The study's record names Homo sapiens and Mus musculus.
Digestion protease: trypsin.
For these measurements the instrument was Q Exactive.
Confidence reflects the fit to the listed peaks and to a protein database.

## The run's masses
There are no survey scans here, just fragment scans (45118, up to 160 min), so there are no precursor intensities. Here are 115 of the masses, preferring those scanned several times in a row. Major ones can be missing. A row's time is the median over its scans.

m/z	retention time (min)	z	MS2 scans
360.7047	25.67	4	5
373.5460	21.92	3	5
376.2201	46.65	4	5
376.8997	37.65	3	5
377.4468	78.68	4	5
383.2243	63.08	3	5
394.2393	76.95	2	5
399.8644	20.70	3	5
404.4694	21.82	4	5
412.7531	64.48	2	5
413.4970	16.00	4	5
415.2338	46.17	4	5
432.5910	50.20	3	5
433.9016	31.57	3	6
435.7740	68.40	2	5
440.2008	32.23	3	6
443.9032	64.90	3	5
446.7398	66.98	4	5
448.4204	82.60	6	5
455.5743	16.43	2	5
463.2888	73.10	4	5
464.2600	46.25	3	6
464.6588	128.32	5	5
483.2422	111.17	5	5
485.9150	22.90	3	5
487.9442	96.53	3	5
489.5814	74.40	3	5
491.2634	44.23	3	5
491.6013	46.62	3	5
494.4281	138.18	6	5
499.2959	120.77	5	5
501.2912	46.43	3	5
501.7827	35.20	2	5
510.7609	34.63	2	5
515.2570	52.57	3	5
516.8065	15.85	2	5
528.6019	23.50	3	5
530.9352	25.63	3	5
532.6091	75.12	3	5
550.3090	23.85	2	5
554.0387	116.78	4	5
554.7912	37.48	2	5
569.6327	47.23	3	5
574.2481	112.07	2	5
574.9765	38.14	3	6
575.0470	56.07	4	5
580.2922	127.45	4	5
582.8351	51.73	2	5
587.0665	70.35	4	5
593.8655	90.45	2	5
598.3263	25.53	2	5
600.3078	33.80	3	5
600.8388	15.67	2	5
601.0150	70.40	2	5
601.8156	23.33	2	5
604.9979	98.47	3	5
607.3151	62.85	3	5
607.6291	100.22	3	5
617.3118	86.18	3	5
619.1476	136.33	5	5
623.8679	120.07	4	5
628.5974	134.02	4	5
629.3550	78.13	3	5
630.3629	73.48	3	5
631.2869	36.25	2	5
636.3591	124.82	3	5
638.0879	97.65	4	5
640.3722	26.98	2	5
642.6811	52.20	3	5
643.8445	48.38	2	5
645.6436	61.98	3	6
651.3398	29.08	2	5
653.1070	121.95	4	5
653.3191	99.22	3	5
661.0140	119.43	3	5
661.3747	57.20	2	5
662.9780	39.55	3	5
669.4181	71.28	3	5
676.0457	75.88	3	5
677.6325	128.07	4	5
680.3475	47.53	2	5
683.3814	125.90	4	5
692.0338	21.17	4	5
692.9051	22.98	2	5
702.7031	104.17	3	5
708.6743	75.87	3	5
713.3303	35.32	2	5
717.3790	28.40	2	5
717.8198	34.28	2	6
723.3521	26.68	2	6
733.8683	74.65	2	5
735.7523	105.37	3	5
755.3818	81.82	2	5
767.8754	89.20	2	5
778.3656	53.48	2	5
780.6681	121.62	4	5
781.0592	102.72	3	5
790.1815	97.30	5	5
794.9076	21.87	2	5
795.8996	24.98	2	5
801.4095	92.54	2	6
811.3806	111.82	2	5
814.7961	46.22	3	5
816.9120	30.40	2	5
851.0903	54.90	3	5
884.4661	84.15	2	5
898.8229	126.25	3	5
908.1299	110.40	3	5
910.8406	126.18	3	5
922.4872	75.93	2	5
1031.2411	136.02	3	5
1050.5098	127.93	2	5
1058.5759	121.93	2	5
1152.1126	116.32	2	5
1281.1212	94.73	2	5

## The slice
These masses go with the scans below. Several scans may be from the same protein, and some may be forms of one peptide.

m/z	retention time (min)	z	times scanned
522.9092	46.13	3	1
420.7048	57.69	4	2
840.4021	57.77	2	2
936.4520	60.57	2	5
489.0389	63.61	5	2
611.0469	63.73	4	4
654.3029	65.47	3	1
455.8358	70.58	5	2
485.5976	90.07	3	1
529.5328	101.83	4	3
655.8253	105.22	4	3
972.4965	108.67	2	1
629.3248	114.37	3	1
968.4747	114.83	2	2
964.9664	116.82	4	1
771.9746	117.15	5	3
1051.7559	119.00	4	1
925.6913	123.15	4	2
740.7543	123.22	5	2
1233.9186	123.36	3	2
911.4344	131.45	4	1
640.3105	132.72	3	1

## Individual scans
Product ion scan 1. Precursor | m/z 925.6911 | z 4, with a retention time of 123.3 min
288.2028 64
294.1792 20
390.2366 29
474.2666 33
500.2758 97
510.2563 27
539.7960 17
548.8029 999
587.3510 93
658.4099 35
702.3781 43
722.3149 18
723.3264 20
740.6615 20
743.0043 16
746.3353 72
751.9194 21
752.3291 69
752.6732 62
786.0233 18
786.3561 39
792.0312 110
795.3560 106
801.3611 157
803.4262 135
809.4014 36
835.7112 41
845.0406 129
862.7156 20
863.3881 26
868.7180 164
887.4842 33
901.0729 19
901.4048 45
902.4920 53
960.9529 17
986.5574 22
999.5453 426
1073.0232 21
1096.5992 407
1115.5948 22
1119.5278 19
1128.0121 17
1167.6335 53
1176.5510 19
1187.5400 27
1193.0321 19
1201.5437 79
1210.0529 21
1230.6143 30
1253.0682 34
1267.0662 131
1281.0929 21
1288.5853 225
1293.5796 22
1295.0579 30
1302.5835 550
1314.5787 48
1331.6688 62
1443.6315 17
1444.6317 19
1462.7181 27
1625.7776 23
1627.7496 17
Rank 1: ATSLGRPEEEEDELAHRC[Carbamidomethyl]SSFMAPPVTDLGELR (99%)
Ions assigned: y10++ 548.8029, b23++ 1302.5835, y9+ 999.5453, y10+ 1096.5992, b23+++ 868.7180, b21+++ 801.3611, y7+ 803.4262, b22++ 1267.0662, b22+++ 845.0406, y9++ 500.2758, y5+ 587.3510, b21++ 1201.5437, y2+ 288.2028, y11+ 1167.6335, y8+ 902.4920, b12+ 1314.5787, b24+++ isotope 901.4048, y6+ 702.3781, y4+ 474.2666, int(PPVTD) 510.2563, b23-H2O++ 1293.5796, b19+++ 723.3264, y5++ 294.1792, b21-NH3++ 1193.0321, b13+ isotope 1444.6317, y31+++ 1176.5510, b24+++ 901.0729, b13++ 722.3149, b15+ 1627.7496, y10-H2O++ 539.7960, b17++ 960.9529, b13+ 1443.6315, b20++ 1128.0121

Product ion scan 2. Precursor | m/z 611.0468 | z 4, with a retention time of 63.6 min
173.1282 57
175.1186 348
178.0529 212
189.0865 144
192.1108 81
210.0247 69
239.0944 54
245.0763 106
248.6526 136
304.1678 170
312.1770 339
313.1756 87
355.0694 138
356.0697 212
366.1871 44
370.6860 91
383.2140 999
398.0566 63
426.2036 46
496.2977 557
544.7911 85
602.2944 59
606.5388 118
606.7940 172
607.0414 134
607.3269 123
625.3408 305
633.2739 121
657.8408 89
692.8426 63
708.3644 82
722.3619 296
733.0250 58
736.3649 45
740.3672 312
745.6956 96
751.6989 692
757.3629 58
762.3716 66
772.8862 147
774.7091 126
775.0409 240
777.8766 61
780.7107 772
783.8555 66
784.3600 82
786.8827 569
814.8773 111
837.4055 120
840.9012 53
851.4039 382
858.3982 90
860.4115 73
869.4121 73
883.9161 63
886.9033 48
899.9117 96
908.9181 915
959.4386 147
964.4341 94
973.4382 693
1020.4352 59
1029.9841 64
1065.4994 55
Rank 1: TSGTRATSLGRPEEEEDELAHR (99%)
Ions assigned: y3+ 383.2140, b17++ 908.9181, y21+++ 780.7107, b18++ 973.4382, y20+++ 751.6989, b15++ 786.8827, y4+ 496.2977, b16++ 851.4039, y1+ 175.1186, y2+ 312.1770, y6+ 740.3672, y5+ 625.3408, b14++ 722.3619, prec-NH3++++ 606.7940, y5-H2O++ 304.1678, b2+ 189.0865, y4++ 248.6526, prec-NH3++++ isotope 607.0414, y5-H2O+ 607.3269, prec-H2O++++ 606.5388, int(ED) 245.0763, b17-H2O++ 899.9117, b18-H2O++ 964.4341, y6++ 370.6860, b13++ 657.8408, y5++ 313.1756, b11++ 544.7911, y13++ isotope 784.3600, y3++ 192.1108, y7+ 869.4121, b8+ 762.3716, y13++ 783.8555, b19++ 1029.9841, y15++ 883.9161, b15-H2O++ 777.8766, b20++ 1065.4994, y7-H2O++ 426.2036, y3-NH3+ 366.1871

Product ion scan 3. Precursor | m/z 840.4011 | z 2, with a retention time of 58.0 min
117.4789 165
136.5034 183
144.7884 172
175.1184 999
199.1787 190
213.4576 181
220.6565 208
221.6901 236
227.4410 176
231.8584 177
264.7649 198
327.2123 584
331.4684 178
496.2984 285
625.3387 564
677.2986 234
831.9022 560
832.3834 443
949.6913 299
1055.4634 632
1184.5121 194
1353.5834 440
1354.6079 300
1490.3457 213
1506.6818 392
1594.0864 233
Relative to scan 2, this peptide measures about 761.37 Da lighter. The peaks in common include that scan's y1+, y4+ and y5+.
Rank 1: LGRPEEEEDELAHR (80%)
Ions assigned: y1+ 175.1184, b9+ 1055.4634, b3+ 327.2123, y5+ 625.3387, y11+ 1353.5834, y4+ 496.2984, y11++ 677.2986, b10+ 1184.5121

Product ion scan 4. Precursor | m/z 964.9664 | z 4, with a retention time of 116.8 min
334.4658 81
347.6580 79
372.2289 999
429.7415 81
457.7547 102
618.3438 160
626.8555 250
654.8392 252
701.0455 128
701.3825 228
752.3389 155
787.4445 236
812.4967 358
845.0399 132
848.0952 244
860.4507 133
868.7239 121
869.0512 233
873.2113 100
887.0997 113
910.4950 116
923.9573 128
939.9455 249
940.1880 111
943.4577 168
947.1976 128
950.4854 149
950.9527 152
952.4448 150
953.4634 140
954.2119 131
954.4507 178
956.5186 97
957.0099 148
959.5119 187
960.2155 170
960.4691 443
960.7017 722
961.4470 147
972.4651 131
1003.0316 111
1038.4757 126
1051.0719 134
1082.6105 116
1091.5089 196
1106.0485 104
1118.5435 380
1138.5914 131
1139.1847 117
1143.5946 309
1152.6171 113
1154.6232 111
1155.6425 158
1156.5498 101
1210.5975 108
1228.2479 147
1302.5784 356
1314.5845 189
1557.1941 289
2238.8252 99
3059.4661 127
Rank 1: ATSLGRPEEEEDELAHRC[Carbamidomethyl]SSFMAPPVTDLGELRR isolated at M+1 (90%)
Ions assigned: y6++ 372.2289, prec-NH3++++ 960.4691, b23++ 1302.5784, b28++ 1557.1941, y11++ 626.8555, y22+++ 848.0952, b23+++ isotope 869.0512, b12+ 1314.5845, y8+ 959.5119, prec-H2O++++ 960.2155, y11-NH3++ 618.3438, y10+ 1155.6425, b20+++ 752.3389, b17-NH3++ 952.4448, b22+++ 845.0399, y25+++ 972.4651, b28+++ 1038.4757, b23+++ 868.7239, y19-H2O++ 1106.0485, y7++ 429.7415

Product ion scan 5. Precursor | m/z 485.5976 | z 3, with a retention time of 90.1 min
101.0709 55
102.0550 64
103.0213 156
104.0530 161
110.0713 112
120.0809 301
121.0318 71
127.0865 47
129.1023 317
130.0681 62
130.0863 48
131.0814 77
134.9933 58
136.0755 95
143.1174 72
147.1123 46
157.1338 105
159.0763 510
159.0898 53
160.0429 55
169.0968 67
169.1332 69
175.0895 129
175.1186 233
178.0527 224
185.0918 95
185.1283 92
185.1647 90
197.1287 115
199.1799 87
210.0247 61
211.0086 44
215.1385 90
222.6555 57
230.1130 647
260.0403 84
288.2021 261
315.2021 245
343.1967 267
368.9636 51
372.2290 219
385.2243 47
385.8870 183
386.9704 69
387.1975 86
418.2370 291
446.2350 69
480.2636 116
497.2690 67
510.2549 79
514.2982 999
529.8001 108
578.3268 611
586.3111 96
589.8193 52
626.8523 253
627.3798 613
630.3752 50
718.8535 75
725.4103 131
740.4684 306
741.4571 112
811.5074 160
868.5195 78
Rank 1: MAPPVTDLGELRR (99%)
Ions assigned: y10++ 578.3268, y11+++ 418.2370, y11++ 626.8523, y1+ 175.1186, y6++ 372.2290, y10+++ 385.8870, imm(M) 104.0530, a2+ 175.0895, y8++ 480.2636, y9++ 529.8001, imm(E) 102.0550, y3++ 222.6555

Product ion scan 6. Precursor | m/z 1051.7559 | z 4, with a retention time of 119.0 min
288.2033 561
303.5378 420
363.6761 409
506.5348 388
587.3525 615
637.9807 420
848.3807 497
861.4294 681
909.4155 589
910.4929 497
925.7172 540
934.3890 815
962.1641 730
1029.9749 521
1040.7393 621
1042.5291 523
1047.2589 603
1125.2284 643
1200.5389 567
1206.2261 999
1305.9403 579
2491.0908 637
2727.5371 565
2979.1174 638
Rank 1: TSGTRATSLGRPEEEEDELAHRC[Carbamidomethyl]SSFMAPPVTDLGELR isolated at M+2 (60%)
Ions assigned: y5+ 587.3525, y2+ 288.2033, b19++ 1029.9749

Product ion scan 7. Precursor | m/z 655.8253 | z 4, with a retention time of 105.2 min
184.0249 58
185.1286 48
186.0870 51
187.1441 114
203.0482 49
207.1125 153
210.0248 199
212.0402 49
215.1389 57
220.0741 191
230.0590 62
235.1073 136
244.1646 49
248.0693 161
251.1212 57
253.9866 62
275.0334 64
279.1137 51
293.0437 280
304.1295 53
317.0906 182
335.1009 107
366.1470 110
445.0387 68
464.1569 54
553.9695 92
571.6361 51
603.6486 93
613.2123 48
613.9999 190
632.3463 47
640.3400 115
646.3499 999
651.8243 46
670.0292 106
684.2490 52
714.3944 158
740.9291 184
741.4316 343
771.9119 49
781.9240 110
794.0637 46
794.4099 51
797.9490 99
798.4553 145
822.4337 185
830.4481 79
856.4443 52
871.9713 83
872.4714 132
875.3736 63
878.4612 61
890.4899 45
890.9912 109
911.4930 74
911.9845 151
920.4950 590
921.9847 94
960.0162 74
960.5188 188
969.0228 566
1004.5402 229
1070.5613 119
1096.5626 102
Rank 1: C[Carbamidomethyl]SSFMAPPVTDLGELRRRPGDMK (90%)
Ions assigned: y17+++ 646.3499, y16++ 920.4950, y17++ 969.0228, y18++ 1004.5402, a2+ 220.0741, y16+++ 613.9999, y14++ 822.4337, b3-H2O+ 317.0906, b2+ 248.0693, y12++ 714.3944, int(SF-CO) 207.1125, y16-NH3++ 911.9845, int(SF) 235.1073, y15++ isotope 872.4714, int(SFM) 366.1470, b3+ 335.1009, y18+++ 670.0292, y15++ 871.9713, y16-H2O++ 911.4930, y17-H2O++ 960.0162, b2-H2O+ 230.0590, int(FM-CO) 251.1212, b4-H2O+ 464.1569, b6+ 684.2490, int(FM) 279.1137, y13++ 771.9119, b5+ 613.2123

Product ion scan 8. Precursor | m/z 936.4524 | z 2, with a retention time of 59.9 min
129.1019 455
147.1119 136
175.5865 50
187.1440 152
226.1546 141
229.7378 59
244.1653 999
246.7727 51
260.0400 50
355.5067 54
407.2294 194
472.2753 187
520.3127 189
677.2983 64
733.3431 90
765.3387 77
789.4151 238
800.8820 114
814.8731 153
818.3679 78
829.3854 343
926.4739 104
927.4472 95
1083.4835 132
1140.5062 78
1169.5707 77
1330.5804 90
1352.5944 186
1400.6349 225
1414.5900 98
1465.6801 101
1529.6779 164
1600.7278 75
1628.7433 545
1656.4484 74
Rank 1: TLKEAC[Carbamidomethyl]DQHGPDLYPK (75%); alternatively TLKEAC[Carbamidomethyl]DQHGPDIYPK (25%)
The I/L forms fit the peaks equally well.
Ions assigned for the leading candidate: y2+ 244.1653, b14+ 1628.7433, y1-H2O+ 129.1019, y14++ 829.3854, y7+ 789.4151, y12+ 1400.6349, y3+ 407.2294, y4+ 520.3127, b4+ 472.2753, b12+ 1352.5944, y13+ 1529.6779, b14++ 814.8731, a2+ 187.1440, y2-H2O+ 226.1546, y1+ 147.1119, b9+ 1083.4835, y8+ 926.4739, b13+ 1465.6801, prec-H2O++ 927.4472, b13++ 733.3431, b10+ 1140.5062, b7+ 818.3679, y10+ 1169.5707, y13++ 765.3387

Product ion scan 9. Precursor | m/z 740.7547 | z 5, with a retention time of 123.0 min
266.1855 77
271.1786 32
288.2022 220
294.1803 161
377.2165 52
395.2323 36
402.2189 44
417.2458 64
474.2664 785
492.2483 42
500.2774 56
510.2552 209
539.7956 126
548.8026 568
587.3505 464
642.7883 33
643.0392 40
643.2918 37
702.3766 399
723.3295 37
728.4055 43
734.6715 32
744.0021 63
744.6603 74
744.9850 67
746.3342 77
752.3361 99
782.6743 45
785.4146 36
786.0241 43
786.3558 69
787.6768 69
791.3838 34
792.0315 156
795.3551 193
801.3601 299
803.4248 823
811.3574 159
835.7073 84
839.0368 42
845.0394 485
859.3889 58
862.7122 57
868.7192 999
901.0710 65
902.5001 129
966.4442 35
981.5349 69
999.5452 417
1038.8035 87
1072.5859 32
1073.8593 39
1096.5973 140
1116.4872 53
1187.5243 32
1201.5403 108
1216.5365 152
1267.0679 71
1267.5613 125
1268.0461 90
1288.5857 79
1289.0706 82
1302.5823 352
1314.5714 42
Same neutral mass as scan 1, at another charge and at about the same time. The peaks in common include scan 1's y5++, y6+, y7+, y8+, y9+, y9++, y10+ and y10++.
Rank 1: ATSLGRPEEEEDELAHRC[Carbamidomethyl]SSFMAPPVTDLGELR (90%)
Ions assigned: b23+++ 868.7192, y7+ 803.4248, y4+ 474.2664, y10++ 548.8026, b22+++ 845.0394, y5+ 587.3505, y9+ 999.5452, y6+ 702.3766, b23++ 1302.5823, b21+++ 801.3601, y2+ 288.2022, int(PPVTD) 510.2552, y5++ 294.1803, y10+ 1096.5973, y8+ 902.5001, y10-H2O++ 539.7956, b22++ isotope 1267.5613, b21++ 1201.5403, b20+++ 752.3361, y27+++ 1038.8035, b22++ 1267.0679, y9-H2O+ 981.5349, b24+++ 901.0710, y3+ 417.2458, y9++ 500.2774, y7++ 402.2189, b12+ 1314.5714, b19+++ 723.3295, y7-H2O+ 785.4146, b26+++ 966.4442, y2-NH3+ 271.1786

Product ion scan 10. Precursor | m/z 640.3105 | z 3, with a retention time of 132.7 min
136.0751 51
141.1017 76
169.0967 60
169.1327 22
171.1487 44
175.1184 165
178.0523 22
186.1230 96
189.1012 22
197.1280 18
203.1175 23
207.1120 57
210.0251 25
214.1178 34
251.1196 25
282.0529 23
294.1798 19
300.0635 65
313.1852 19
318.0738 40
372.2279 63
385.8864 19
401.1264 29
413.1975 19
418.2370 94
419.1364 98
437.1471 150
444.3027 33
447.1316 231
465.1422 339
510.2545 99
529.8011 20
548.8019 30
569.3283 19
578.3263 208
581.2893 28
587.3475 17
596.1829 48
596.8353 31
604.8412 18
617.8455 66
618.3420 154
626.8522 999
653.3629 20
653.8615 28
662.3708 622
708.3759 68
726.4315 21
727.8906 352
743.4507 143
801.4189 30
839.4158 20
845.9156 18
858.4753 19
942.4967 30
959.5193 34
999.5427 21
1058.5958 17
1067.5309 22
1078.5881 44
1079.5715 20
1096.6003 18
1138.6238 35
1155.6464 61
Relative to scan 5, this peptide measures about 464.14 Da heavier. Shared peaks include scan 5's y1+, y6++, y9++, y10++ and y11++.
Rank 1: C[Pyro-carbamidomethyl]SSFMAPPVTDLGELRR (70%)
Ions assigned: y11++ 626.8522, y12++ 662.3708, y13++ 727.8906, b4+ 465.1422, b4-H2O+ 447.1316, y10++ 578.3263, y1+ 175.1184, y11-NH3++ 618.3420, a4+ 437.1471, y6+ 743.4507, int(PPVTD) 510.2545, int(AP-CO) 141.1017, y11-H2O++ 617.8455, b3-H2O+ 300.0635, y6++ 372.2279, y10+ 1155.6464, int(AP) 169.0967, b5+ 596.1829, b3+ 318.0738, y10-NH3+ 1138.6238, y8+ 959.5193, y3+ 444.3027, y14++ 801.4189, y8-NH3+ 942.4967, y12-NH3++ 653.8615, int(PV-CO) 169.1327, y12-H2O++ 653.3629, y9++ 529.8011, int(PPV) 294.1798, y7+ 858.4753, int(PV) 197.1280, y9+ 1058.5958

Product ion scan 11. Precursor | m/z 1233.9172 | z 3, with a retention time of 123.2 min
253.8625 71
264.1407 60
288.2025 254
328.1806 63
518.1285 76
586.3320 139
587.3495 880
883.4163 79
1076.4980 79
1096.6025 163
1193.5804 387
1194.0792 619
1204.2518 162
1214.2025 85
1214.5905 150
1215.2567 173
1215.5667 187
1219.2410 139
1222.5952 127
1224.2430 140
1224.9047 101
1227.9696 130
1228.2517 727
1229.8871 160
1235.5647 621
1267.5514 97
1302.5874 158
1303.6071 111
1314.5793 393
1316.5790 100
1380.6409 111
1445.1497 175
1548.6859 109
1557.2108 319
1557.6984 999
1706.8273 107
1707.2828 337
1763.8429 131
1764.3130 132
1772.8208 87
The same neutral mass as scan 1, in a different charge state and at about the same time. The peaks in common include that scan's b12+, b23++, y2+, y5+ and y10+.
Rank 1: ATSLGRPEEEEDELAHRC[Carbamidomethyl]SSFMAPPVTDLGELR (60%)
Ions assigned: y27++ 1557.6984, y5+ 587.3495, prec-NH3+++ 1228.2517, y21++ isotope 1194.0792, b12+ 1314.5793, y21++ 1193.5804, b28++ 1557.2108, y2+ 288.2025, y10+ 1096.6025, b23++ 1302.5874, b6+ 586.3320, y31++ 1764.3130, b28-NH3++ 1548.6859

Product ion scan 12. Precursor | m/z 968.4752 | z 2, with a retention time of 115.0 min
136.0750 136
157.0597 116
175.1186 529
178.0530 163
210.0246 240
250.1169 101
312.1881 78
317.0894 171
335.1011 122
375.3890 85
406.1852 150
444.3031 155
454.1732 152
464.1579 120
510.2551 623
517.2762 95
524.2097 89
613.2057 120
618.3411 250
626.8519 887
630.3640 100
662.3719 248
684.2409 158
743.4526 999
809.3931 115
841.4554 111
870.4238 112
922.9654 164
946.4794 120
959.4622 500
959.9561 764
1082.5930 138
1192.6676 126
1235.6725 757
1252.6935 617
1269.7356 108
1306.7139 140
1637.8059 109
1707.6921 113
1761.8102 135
Relative to scan 7, this peptide measures about 684.34 Da lighter. The peaks in common include that scan's b3+, b5+ and b6+. Moved by the same mass, divided by the ion's charge: that scan's y17++ to 626.8519 (y11++ here), y18++ to 662.3719 (y12++ here).
Rank 1: C[Carbamidomethyl]SSFMAPPVTDLGELRR (90%)
Ions assigned: y6+ 743.4526, y11++ 626.8519, prec-NH3++ 959.9561, y11-NH3+ 1235.6725, int(PPVTD) 510.2551, y11+ 1252.6935, y1+ 175.1186, prec-H2O++ 959.4622, y11-NH3++ 618.3411, y12++ 662.3719, b3-H2O+ 317.0894, b6+ 684.2409, y3+ 444.3031, y12-NH3+ 1306.7139, b16+ 1761.8102, b3+ 335.1011, b4-H2O+ 464.1579, b5+ 613.2057, y7-NH3+ 841.4554, y5+ 630.3640

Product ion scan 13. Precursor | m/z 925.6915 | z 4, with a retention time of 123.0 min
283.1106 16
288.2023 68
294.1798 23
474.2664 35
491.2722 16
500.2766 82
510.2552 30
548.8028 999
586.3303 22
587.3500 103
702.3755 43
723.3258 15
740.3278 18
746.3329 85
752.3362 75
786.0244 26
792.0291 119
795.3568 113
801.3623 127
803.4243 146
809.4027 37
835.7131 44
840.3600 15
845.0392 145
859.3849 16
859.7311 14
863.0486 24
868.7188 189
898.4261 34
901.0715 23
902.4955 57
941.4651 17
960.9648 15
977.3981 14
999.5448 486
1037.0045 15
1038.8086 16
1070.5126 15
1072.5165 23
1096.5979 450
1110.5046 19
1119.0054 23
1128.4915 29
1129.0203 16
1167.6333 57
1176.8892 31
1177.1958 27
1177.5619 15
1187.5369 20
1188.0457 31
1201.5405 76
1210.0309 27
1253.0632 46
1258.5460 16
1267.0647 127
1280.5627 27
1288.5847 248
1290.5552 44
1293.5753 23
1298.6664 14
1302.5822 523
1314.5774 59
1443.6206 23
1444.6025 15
Same neutral mass as scan 9, at another charge and at about the same time. Recurring here: scan 9's y6+, y7+, y8+, y9+, y9++, y10+, y10++ and y27+++.
Rank 1: ATSLGRPEEEEDELAHRC[Carbamidomethyl]SSFMAPPVTDLGELR (99%)
Ions assigned: y10++ 548.8028, b23++ 1302.5822, y9+ 999.5448, y10+ 1096.5979, b23+++ 868.7188, y7+ 803.4243, b22+++ 845.0392, b21+++ 801.3623, b22++ 1267.0647, y5+ 587.3500, y9++ 500.2766, b21++ 1201.5405, b20+++ 752.3362, y2+ 288.2023, b12+ 1314.5774, y11+ 1167.6333, y8+ 902.4955, y6+ 702.3755, y4+ 474.2664, int(PPVTD) 510.2552, b20-H2O++ 1119.0054, y19++ 1072.5165, b24+++ 901.0715, b23-H2O++ 1293.5753, b13+ 1443.6206, y5++ 294.1798, b6+ 586.3303, b9+ 941.4651, y9-H2O++ 491.2722, y27+++ 1038.8086, b22-NH3++ 1258.5460, b10+ 1070.5126, b19+++ 723.3258, y18++ 1037.0045, y12+ 1298.6664

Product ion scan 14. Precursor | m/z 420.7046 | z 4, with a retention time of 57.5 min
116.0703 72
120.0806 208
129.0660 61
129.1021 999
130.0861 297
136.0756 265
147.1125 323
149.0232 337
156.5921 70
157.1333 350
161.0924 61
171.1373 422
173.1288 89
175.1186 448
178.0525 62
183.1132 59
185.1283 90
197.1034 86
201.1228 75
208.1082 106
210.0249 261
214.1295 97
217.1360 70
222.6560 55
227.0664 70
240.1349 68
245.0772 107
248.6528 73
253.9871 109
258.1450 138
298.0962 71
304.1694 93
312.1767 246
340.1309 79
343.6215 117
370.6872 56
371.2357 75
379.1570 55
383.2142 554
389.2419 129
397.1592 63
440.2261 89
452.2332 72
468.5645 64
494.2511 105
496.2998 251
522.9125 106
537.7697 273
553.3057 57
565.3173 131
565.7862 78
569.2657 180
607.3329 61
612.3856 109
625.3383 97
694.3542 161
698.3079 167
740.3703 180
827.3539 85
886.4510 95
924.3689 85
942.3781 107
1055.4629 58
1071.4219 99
Against scan 2, the neutral mass is about 761.37 Da lighter. Shared peaks include scan 2's y1+, y2+, y3+, y4+, y4++, y5+, y6+ and y6++.
Rank 1: LGRPEEEEDELAHR (99%)
Ions assigned: y3+ 383.2142, y1+ 175.1186, y4+ 496.2998, y2+ 312.1767, y6+ 740.3703, y13+++ 522.9125, y5+ 625.3383, y5-H2O++ 304.1694, int(GRPE) 440.2261, y4++ 248.6528, y2++ 156.5921, y5-H2O+ 607.3329, b9+ 1055.4629, b5+ 553.3057, y6++ 370.6872

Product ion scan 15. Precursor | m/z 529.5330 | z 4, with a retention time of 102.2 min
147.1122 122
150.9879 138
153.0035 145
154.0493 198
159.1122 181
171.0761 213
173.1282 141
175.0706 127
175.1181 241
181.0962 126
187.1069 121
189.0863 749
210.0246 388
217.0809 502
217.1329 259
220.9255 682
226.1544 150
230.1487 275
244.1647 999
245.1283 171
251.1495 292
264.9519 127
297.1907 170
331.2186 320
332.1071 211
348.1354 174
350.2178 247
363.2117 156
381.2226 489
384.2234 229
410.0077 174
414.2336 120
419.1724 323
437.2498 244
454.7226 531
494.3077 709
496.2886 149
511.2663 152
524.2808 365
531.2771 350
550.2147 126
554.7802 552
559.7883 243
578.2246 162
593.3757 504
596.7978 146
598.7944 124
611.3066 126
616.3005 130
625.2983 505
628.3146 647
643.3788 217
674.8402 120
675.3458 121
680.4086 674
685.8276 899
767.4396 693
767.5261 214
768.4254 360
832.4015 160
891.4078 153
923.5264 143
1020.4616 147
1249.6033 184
Rank 1: TKDGKLPFCAMGVSSVIHPK (99%)
Ions assigned: y2+ 244.1647, y4+ 494.3077, y7+ 767.4396, y6+ 680.4086, b12++ 625.2983, y5+ 593.3757, y3+ 381.2226, b10++ 531.2771, int(PFCA) 419.1724, b2+ 230.1487, int(VIH) 350.2178, int(SVIH) 437.2498, y7++ 384.2234, b6+ 643.3788, b12+ 1249.6033, int(PFC) 348.1354, y5++ 297.1907, y3-H2O+ 363.2117, y2-H2O+ 226.1544, b11++ 596.7978, y9+ 923.5264, b12-H2O++ 616.3005, int(PFCAM) 550.2147, y1+ 147.1122, b13++ isotope 675.3458, b13++ 674.8402, int(DGKL) 414.2336

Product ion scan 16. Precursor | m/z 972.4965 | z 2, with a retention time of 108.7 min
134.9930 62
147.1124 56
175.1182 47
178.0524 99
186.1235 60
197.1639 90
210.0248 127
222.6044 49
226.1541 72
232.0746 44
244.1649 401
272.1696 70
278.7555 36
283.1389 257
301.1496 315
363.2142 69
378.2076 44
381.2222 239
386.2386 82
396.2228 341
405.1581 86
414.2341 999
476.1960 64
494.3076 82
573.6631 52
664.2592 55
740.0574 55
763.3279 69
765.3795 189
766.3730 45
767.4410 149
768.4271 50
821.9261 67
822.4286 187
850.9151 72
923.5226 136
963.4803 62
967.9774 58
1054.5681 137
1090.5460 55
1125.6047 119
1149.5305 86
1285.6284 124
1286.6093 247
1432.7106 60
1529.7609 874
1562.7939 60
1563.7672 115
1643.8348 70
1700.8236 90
Rank 1: DGKLPFC[Carbamidomethyl]AMGVSSVIHPK isolated at M+1 (99%)
Ions assigned: b4+ 414.2341, y14+ 1529.7609, y2+ 244.1649, b4-H2O+ 396.2228, b3+ 301.1496, b3-H2O+ 283.1389, y3+ 381.2222, y14++ 765.3795, y15++ isotope 822.4286, y7+ 767.4410, y10+ 1054.5681, y9+ 923.5226, y12+ 1285.6284, y11+ 1125.6047, int(PFC[Carbamidomethyl]) 405.1581, y4+ 494.3076, a4+ 386.2386, y2-H2O+ 226.1541, y3-H2O+ 363.2142, y15++ 821.9261, int(PFC[Carbamidomethyl]A) 476.1960, prec-NH3++ 963.4803, int(GK) 186.1235, y13+ 1432.7106, y1+ 147.1124, int(PFC[Carbamidomethyl]AMG) 664.2592, int(C[Carbamidomethyl]A) 232.0746

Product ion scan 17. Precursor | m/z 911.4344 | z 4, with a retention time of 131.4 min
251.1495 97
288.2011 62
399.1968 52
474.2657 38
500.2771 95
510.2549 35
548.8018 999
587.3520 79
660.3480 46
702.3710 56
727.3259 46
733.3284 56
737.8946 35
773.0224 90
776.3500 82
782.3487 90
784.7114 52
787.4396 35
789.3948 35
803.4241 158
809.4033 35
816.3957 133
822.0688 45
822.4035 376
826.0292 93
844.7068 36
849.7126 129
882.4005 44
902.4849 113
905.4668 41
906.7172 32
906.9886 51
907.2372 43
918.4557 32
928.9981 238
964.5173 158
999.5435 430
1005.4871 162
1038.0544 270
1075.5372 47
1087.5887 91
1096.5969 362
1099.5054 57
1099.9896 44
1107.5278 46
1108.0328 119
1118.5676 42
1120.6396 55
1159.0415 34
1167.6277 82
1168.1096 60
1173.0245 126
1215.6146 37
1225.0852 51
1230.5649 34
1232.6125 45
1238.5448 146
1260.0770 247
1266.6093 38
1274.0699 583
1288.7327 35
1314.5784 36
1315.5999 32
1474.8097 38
Compared with scan 1, this peptide measures about 57.03 Da lighter. Recurring here: that scan's y6+, y7+, y8+, y9+, y9++, y10+, y10++ and y11+. Shifted by that mass, divided by the ion's charge: scan 1's b20++ to 1099.5054, b21++ to 1173.0245, b21+++ to 782.3487, b22++ to 1238.5448, b22+++ to 826.0292.
Rank 1: ATSLGRPEEEEDELAHRCSSFMAPPVTDLGELR (90%)
Ions assigned: y10++ 548.8018, b23++ 1274.0699, y9+ 999.5435, y10+ 1096.5969, y7+ 803.4241, b22++ 1238.5448, b23+++ 849.7126, b21++ 1173.0245, y8+ 902.4849, y9++ 500.2771, b22+++ 826.0292, b21+++ 782.3487, y11+ 1167.6277, y5+ 587.3520, y2+ 288.2011, b20++ 1099.5054, b20+++ 733.3284, y6+ 702.3710, y4+ 474.2657, b12+ 1314.5784, int(PPVTD) 510.2549

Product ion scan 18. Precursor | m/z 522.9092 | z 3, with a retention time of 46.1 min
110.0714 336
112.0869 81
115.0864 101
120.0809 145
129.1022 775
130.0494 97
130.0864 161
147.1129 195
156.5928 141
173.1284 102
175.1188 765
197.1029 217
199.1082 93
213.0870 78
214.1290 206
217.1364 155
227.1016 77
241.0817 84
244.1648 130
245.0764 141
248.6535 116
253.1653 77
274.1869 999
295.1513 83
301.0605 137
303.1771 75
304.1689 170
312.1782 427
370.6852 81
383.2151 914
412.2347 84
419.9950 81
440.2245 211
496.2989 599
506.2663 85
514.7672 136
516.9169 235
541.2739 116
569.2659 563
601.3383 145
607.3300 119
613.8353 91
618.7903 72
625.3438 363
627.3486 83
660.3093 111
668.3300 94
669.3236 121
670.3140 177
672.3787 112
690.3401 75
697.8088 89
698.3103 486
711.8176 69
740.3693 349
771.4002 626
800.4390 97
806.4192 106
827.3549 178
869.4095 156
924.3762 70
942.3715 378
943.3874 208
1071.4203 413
Against scan 14, this peptide measures about 113.08 Da lighter. Shared peaks include that scan's y2+, y2++, y3+, y4+, y4++, y5+, y6+ and y6++. Shifted by that mass: scan 14's b5+ to 440.2245 (b4+ here), b9+ to 942.3715 (b8+ here).
Rank 1: GRPEEEEDELAHR (99%)
Ions assigned: y3+ 383.2151, y1+ 175.1188, y4+ 496.2989, b5+ 569.2659, b6+ 698.3103, y2+ 312.1782, b9+ 1071.4203, b8+ 942.3715, y5+ 625.3438, y6+ 740.3693, imm(H) 110.0714, b2-NH3+ 197.1029, b4+ 440.2245, b2+ 214.1290, b7+ 827.3549, a6+ 670.3140, y5-H2O++ 304.1689, y7+ 869.4095, y2++ 156.5928, int(ED) 245.0764, y5-H2O+ 607.3300, a5+ 541.2739, y4++ 248.6535, int(PE-CO) 199.1082, y2-NH3+ 295.1513, y6++ 370.6852, imm(R-NH3) 112.0869, int(PE) 227.1016, b8-H2O+ 924.3762

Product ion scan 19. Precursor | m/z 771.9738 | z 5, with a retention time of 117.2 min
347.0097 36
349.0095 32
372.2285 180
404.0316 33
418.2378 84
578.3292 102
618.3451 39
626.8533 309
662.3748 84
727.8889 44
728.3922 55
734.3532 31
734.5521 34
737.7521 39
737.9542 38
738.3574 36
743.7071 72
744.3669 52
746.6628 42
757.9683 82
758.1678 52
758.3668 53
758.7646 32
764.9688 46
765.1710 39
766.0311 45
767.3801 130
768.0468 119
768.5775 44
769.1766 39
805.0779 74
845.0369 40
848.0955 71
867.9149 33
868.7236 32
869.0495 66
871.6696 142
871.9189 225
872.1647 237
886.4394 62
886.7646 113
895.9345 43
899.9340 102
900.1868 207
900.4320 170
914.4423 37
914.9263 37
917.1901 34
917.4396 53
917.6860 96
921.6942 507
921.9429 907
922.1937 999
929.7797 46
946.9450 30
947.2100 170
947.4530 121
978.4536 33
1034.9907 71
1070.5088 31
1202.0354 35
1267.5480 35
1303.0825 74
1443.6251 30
Relative to scan 9, this peptide measures about 156.10 Da heavier. The peaks in common include that scan's b22+++ and b23+++. Shifted by that mass, divided by the ion's charge: that scan's y5++ to 372.2285 (y6++ here), y9++ to 578.3292 (y10++ here), y10++ to 626.8533 (y11++ here).
Rank 1: ATSLGRPEEEEDELAHRC[Carbamidomethyl]SSFMAPPVTDLGELRR (90%)
Ions assigned: y11++ 626.8533, y6++ 372.2285, y20+++ 767.3801, y10++ 578.3292, y12++ 662.3748, y11+++ 418.2378, y21+++ 805.0779, y19+++ 743.7071, y22+++ 848.0955, y23+++ 886.4394, y13++ isotope 728.3922, prec-NH3^5 768.5775, y13++ 727.8889, b22+++ 845.0369, y11-NH3++ 618.3451, b23+++ 868.7236, b10+ 1070.5088, b13+ 1443.6251

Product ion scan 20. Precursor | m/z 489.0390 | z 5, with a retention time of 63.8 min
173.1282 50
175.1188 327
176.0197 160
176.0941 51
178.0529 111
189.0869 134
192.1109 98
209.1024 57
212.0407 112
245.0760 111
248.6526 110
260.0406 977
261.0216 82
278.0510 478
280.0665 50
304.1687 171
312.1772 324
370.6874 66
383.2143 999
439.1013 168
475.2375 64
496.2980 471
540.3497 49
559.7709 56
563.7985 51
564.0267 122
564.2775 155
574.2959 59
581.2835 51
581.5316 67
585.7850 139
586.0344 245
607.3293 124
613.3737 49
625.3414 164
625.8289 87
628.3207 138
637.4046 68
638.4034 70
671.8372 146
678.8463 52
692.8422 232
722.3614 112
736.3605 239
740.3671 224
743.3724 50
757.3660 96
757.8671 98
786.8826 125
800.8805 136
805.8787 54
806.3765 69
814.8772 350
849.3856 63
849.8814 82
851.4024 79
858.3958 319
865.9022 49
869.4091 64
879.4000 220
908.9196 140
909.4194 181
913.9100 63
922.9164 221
The same neutral mass as scan 2, at another charge and at about the same time. Shared peaks include scan 2's y3+, y3++, y4+, y4++, y5+, y6+, y6++ and y7+.
Rank 1: TSGTRATSLGRPEEEEDELAHR (90%)
Ions assigned: y3+ 383.2143, y4+ 496.2980, y1+ 175.1188, y2+ 312.1772, y6+ 740.3671, b17++ isotope 909.4194, y5-H2O++ 304.1687, y5+ 625.3414, b17++ 908.9196, b2+ 189.0869, b15++ 786.8826, y5-H2O+ 607.3293, b14++ 722.3614, y4++ 248.6526, y3++ 192.1109, b16++ 851.4024, y6++ 370.6874, y7+ 869.4091, b6+ 574.2959

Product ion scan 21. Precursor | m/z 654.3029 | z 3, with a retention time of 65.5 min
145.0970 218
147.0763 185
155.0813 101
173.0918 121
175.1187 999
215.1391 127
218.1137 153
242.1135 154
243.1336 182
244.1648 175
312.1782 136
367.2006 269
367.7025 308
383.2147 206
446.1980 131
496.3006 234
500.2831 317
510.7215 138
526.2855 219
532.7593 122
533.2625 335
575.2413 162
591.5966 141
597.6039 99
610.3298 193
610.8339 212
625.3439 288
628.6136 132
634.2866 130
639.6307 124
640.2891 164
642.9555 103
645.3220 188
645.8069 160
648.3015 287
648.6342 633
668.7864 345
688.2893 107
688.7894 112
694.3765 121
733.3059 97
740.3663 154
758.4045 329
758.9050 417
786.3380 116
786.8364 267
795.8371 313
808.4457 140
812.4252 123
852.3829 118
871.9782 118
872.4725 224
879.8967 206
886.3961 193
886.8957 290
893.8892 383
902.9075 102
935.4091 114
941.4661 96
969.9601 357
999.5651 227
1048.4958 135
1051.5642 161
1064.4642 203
Relative to scan 14, this peptide measures about 281.10 Da heavier. The peaks in common include scan 14's y1+, y2+, y3+, y4+, y5+ and y6+.
Rank 1: ATSLGRPEEEEDELAHR + a sodium ion in place of a proton (+21.982 Da) (site open) (90%)
Ions assigned: y1+ 175.1187, prec-NH3+++ 648.6342, b16++ 893.8892, b12++ 668.7864, y15-NH3++ isotope 886.8957, y5+ 625.3439, prec-H2O+++ 648.3015, y4+ 496.3006, a2+ 145.0970, y3+ 383.2147, y15-NH3++ 886.3961, int(EL) 243.1336, y9++ 575.2413, y6+ 740.3663, b3-H2O+ 242.1135, y8++ 510.7215, y2+ 312.1782, int(EL-CO) 215.1391, b8+ 812.4252, b2+ 173.0918, y7-NH3+ 852.3829, y13-NH3++ 786.3380, y11++ isotope 688.7894, y11++ 688.2893, b2-H2O+ 155.0813, b13++ 733.3059, b9+ 941.4661

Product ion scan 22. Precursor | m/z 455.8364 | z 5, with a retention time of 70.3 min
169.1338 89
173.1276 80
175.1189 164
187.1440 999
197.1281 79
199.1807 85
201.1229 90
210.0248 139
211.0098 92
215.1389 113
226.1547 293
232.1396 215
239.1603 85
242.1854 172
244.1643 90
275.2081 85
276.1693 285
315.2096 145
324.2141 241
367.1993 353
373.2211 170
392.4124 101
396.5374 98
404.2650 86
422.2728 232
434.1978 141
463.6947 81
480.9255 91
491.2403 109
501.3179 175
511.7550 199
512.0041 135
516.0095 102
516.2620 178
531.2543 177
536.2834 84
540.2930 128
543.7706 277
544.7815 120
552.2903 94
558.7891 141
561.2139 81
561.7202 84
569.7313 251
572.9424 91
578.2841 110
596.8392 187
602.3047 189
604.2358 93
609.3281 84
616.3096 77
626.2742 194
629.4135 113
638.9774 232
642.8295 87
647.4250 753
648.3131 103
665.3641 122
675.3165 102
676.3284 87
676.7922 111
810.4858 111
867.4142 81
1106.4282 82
Rank 1: TLKEAC[Carbamidomethyl]DQHGPDLYPKFKK (75%); alternatively TLKEAC[Carbamidomethyl]DQHGPDIYPKFKK (25%)
The I/L forms fit the peaks equally well.
Ions assigned for the leading candidate: a2+ 187.1440, y5+ 647.4250, y5++ 324.2141, y3+ 422.2728, y10++ 596.8392, int(PKFK) 501.3179, int(PKF) 373.2211, y11++ 665.3641, b2+ 215.1389, y6+ 810.4858, b12++ 676.7922, y14+++ 578.2841, y3-H2O+ 404.2650, y2+ 275.2081, int(YPKF) 536.2834, b2-H2O+ 197.1281

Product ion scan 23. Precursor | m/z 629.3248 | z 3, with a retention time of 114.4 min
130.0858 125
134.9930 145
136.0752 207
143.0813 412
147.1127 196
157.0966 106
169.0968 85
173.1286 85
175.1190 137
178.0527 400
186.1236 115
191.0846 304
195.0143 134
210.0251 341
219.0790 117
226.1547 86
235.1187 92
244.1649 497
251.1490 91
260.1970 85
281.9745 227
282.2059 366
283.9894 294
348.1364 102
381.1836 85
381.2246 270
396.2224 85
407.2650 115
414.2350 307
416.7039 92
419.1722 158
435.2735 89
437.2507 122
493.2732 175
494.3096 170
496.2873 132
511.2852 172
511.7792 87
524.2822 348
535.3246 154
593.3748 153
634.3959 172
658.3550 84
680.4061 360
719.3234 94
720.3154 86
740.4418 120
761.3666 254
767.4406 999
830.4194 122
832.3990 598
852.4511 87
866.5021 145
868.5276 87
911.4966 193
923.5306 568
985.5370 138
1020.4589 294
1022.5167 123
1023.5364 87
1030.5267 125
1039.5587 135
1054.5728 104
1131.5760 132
Relative to scan 15, the neutral mass is about 229.15 Da lighter. Shared peaks include scan 15's y1+, y2+, y3+, y4+, y5+, y6+, y7+ and y9+. Shifted by that mass, divided by the ion's charge: scan 15's b6+ to 414.2350 (b4+ here), b10++ to 416.7039 (b8++ here), b12+ to 1020.4589 (b10+ here).
Rank 1: DGKLPFCAMGVSSVIHPK (99%)
Ions assigned: y7+ 767.4406, b8+ 832.3990, y9+ 923.5306, y2+ 244.1649, y6+ 680.4061, b4+ 414.2350, b10+ 1020.4589, y3+ 381.2246, b7+ 761.3666, y1+ 147.1127, b5-H2O+ 493.2732, b5+ 511.2852, y4+ 494.3096, int(PFCA) 419.1722, y5+ 593.3748, y8+ 866.5021, y1-NH3+ 130.0858, int(SVIH) 437.2507, int(GK) 186.1236, int(GV) 157.0966, y10+ 1054.5728, int(PFC) 348.1364, int(HP) 235.1187, b8++ 416.7039, int(IH) 251.1490, y2-H2O+ 226.1547, b7++ 381.1836, b4-H2O+ 396.2224, b6+ 658.3550

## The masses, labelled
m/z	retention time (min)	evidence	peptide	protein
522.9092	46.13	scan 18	GRPEEEEDELAHR	CPOX
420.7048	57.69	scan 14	LGRPEEEEDELAHR	CPOX
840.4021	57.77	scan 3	LGRPEEEEDELAHR (uncertain)	CPOX, if the peptide is right
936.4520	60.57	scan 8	TLKEAC[Carbamidomethyl]DQHGPDLYPK (I or L uncertain)	CPOX
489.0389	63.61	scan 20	TSGTRATSLGRPEEEEDELAHR	CPOX
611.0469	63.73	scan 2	TSGTRATSLGRPEEEEDELAHR	CPOX
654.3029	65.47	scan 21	ATSLGRPEEEEDELAHR + a sodium ion in place of a proton (+21.982 Da) (site open)	CPOX
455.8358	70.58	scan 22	TLKEAC[Carbamidomethyl]DQHGPDLYPKFKK (I or L uncertain)	CPOX
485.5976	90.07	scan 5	MAPPVTDLGELRR	CPOX
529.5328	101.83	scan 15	TKDGKLPFCAMGVSSVIHPK	CPOX
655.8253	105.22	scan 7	C[Carbamidomethyl]SSFMAPPVTDLGELRRRPGDMK	CPOX
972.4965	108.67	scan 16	DGKLPFC[Carbamidomethyl]AMGVSSVIHPK isolated at M+1	CPOX
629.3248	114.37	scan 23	DGKLPFCAMGVSSVIHPK	CPOX
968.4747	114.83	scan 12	C[Carbamidomethyl]SSFMAPPVTDLGELRR	CPOX
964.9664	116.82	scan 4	ATSLGRPEEEEDELAHRC[Carbamidomethyl]SSFMAPPVTDLGELRR isolated at M+1	CPOX
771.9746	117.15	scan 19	ATSLGRPEEEEDELAHRC[Carbamidomethyl]SSFMAPPVTDLGELRR	CPOX
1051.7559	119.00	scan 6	TSGTRATSLGRPEEEEDELAHRC[Carbamidomethyl]SSFMAPPVTDLGELR isolated at M+2 (uncertain)	CPOX, if the peptide is right
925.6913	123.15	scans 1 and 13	ATSLGRPEEEEDELAHRC[Carbamidomethyl]SSFMAPPVTDLGELR	CPOX
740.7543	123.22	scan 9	ATSLGRPEEEEDELAHRC[Carbamidomethyl]SSFMAPPVTDLGELR	CPOX
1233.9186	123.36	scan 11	ATSLGRPEEEEDELAHRC[Carbamidomethyl]SSFMAPPVTDLGELR (uncertain)	CPOX, if the peptide is right
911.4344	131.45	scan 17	ATSLGRPEEEEDELAHRCSSFMAPPVTDLGELR	CPOX
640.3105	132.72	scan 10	C[Pyro-carbamidomethyl]SSFMAPPVTDLGELRR (uncertain)	CPOX, if the peptide is right

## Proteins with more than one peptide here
- Scans 1, 2, 4, 5, 7, 8, 9, 12, 13, 14, 15, 16, 17, 18, 19, 20, 21, 22 and 23: 13 peptides of Oxygen-dependent coproporphyrinogen-III oxidase, mitochondrial (CPOX, P36551). These scans cover residues 105-149, 231-250 and 299-317 of its 454 residues. Scans 3, 6, 10 and 11 may belong here too.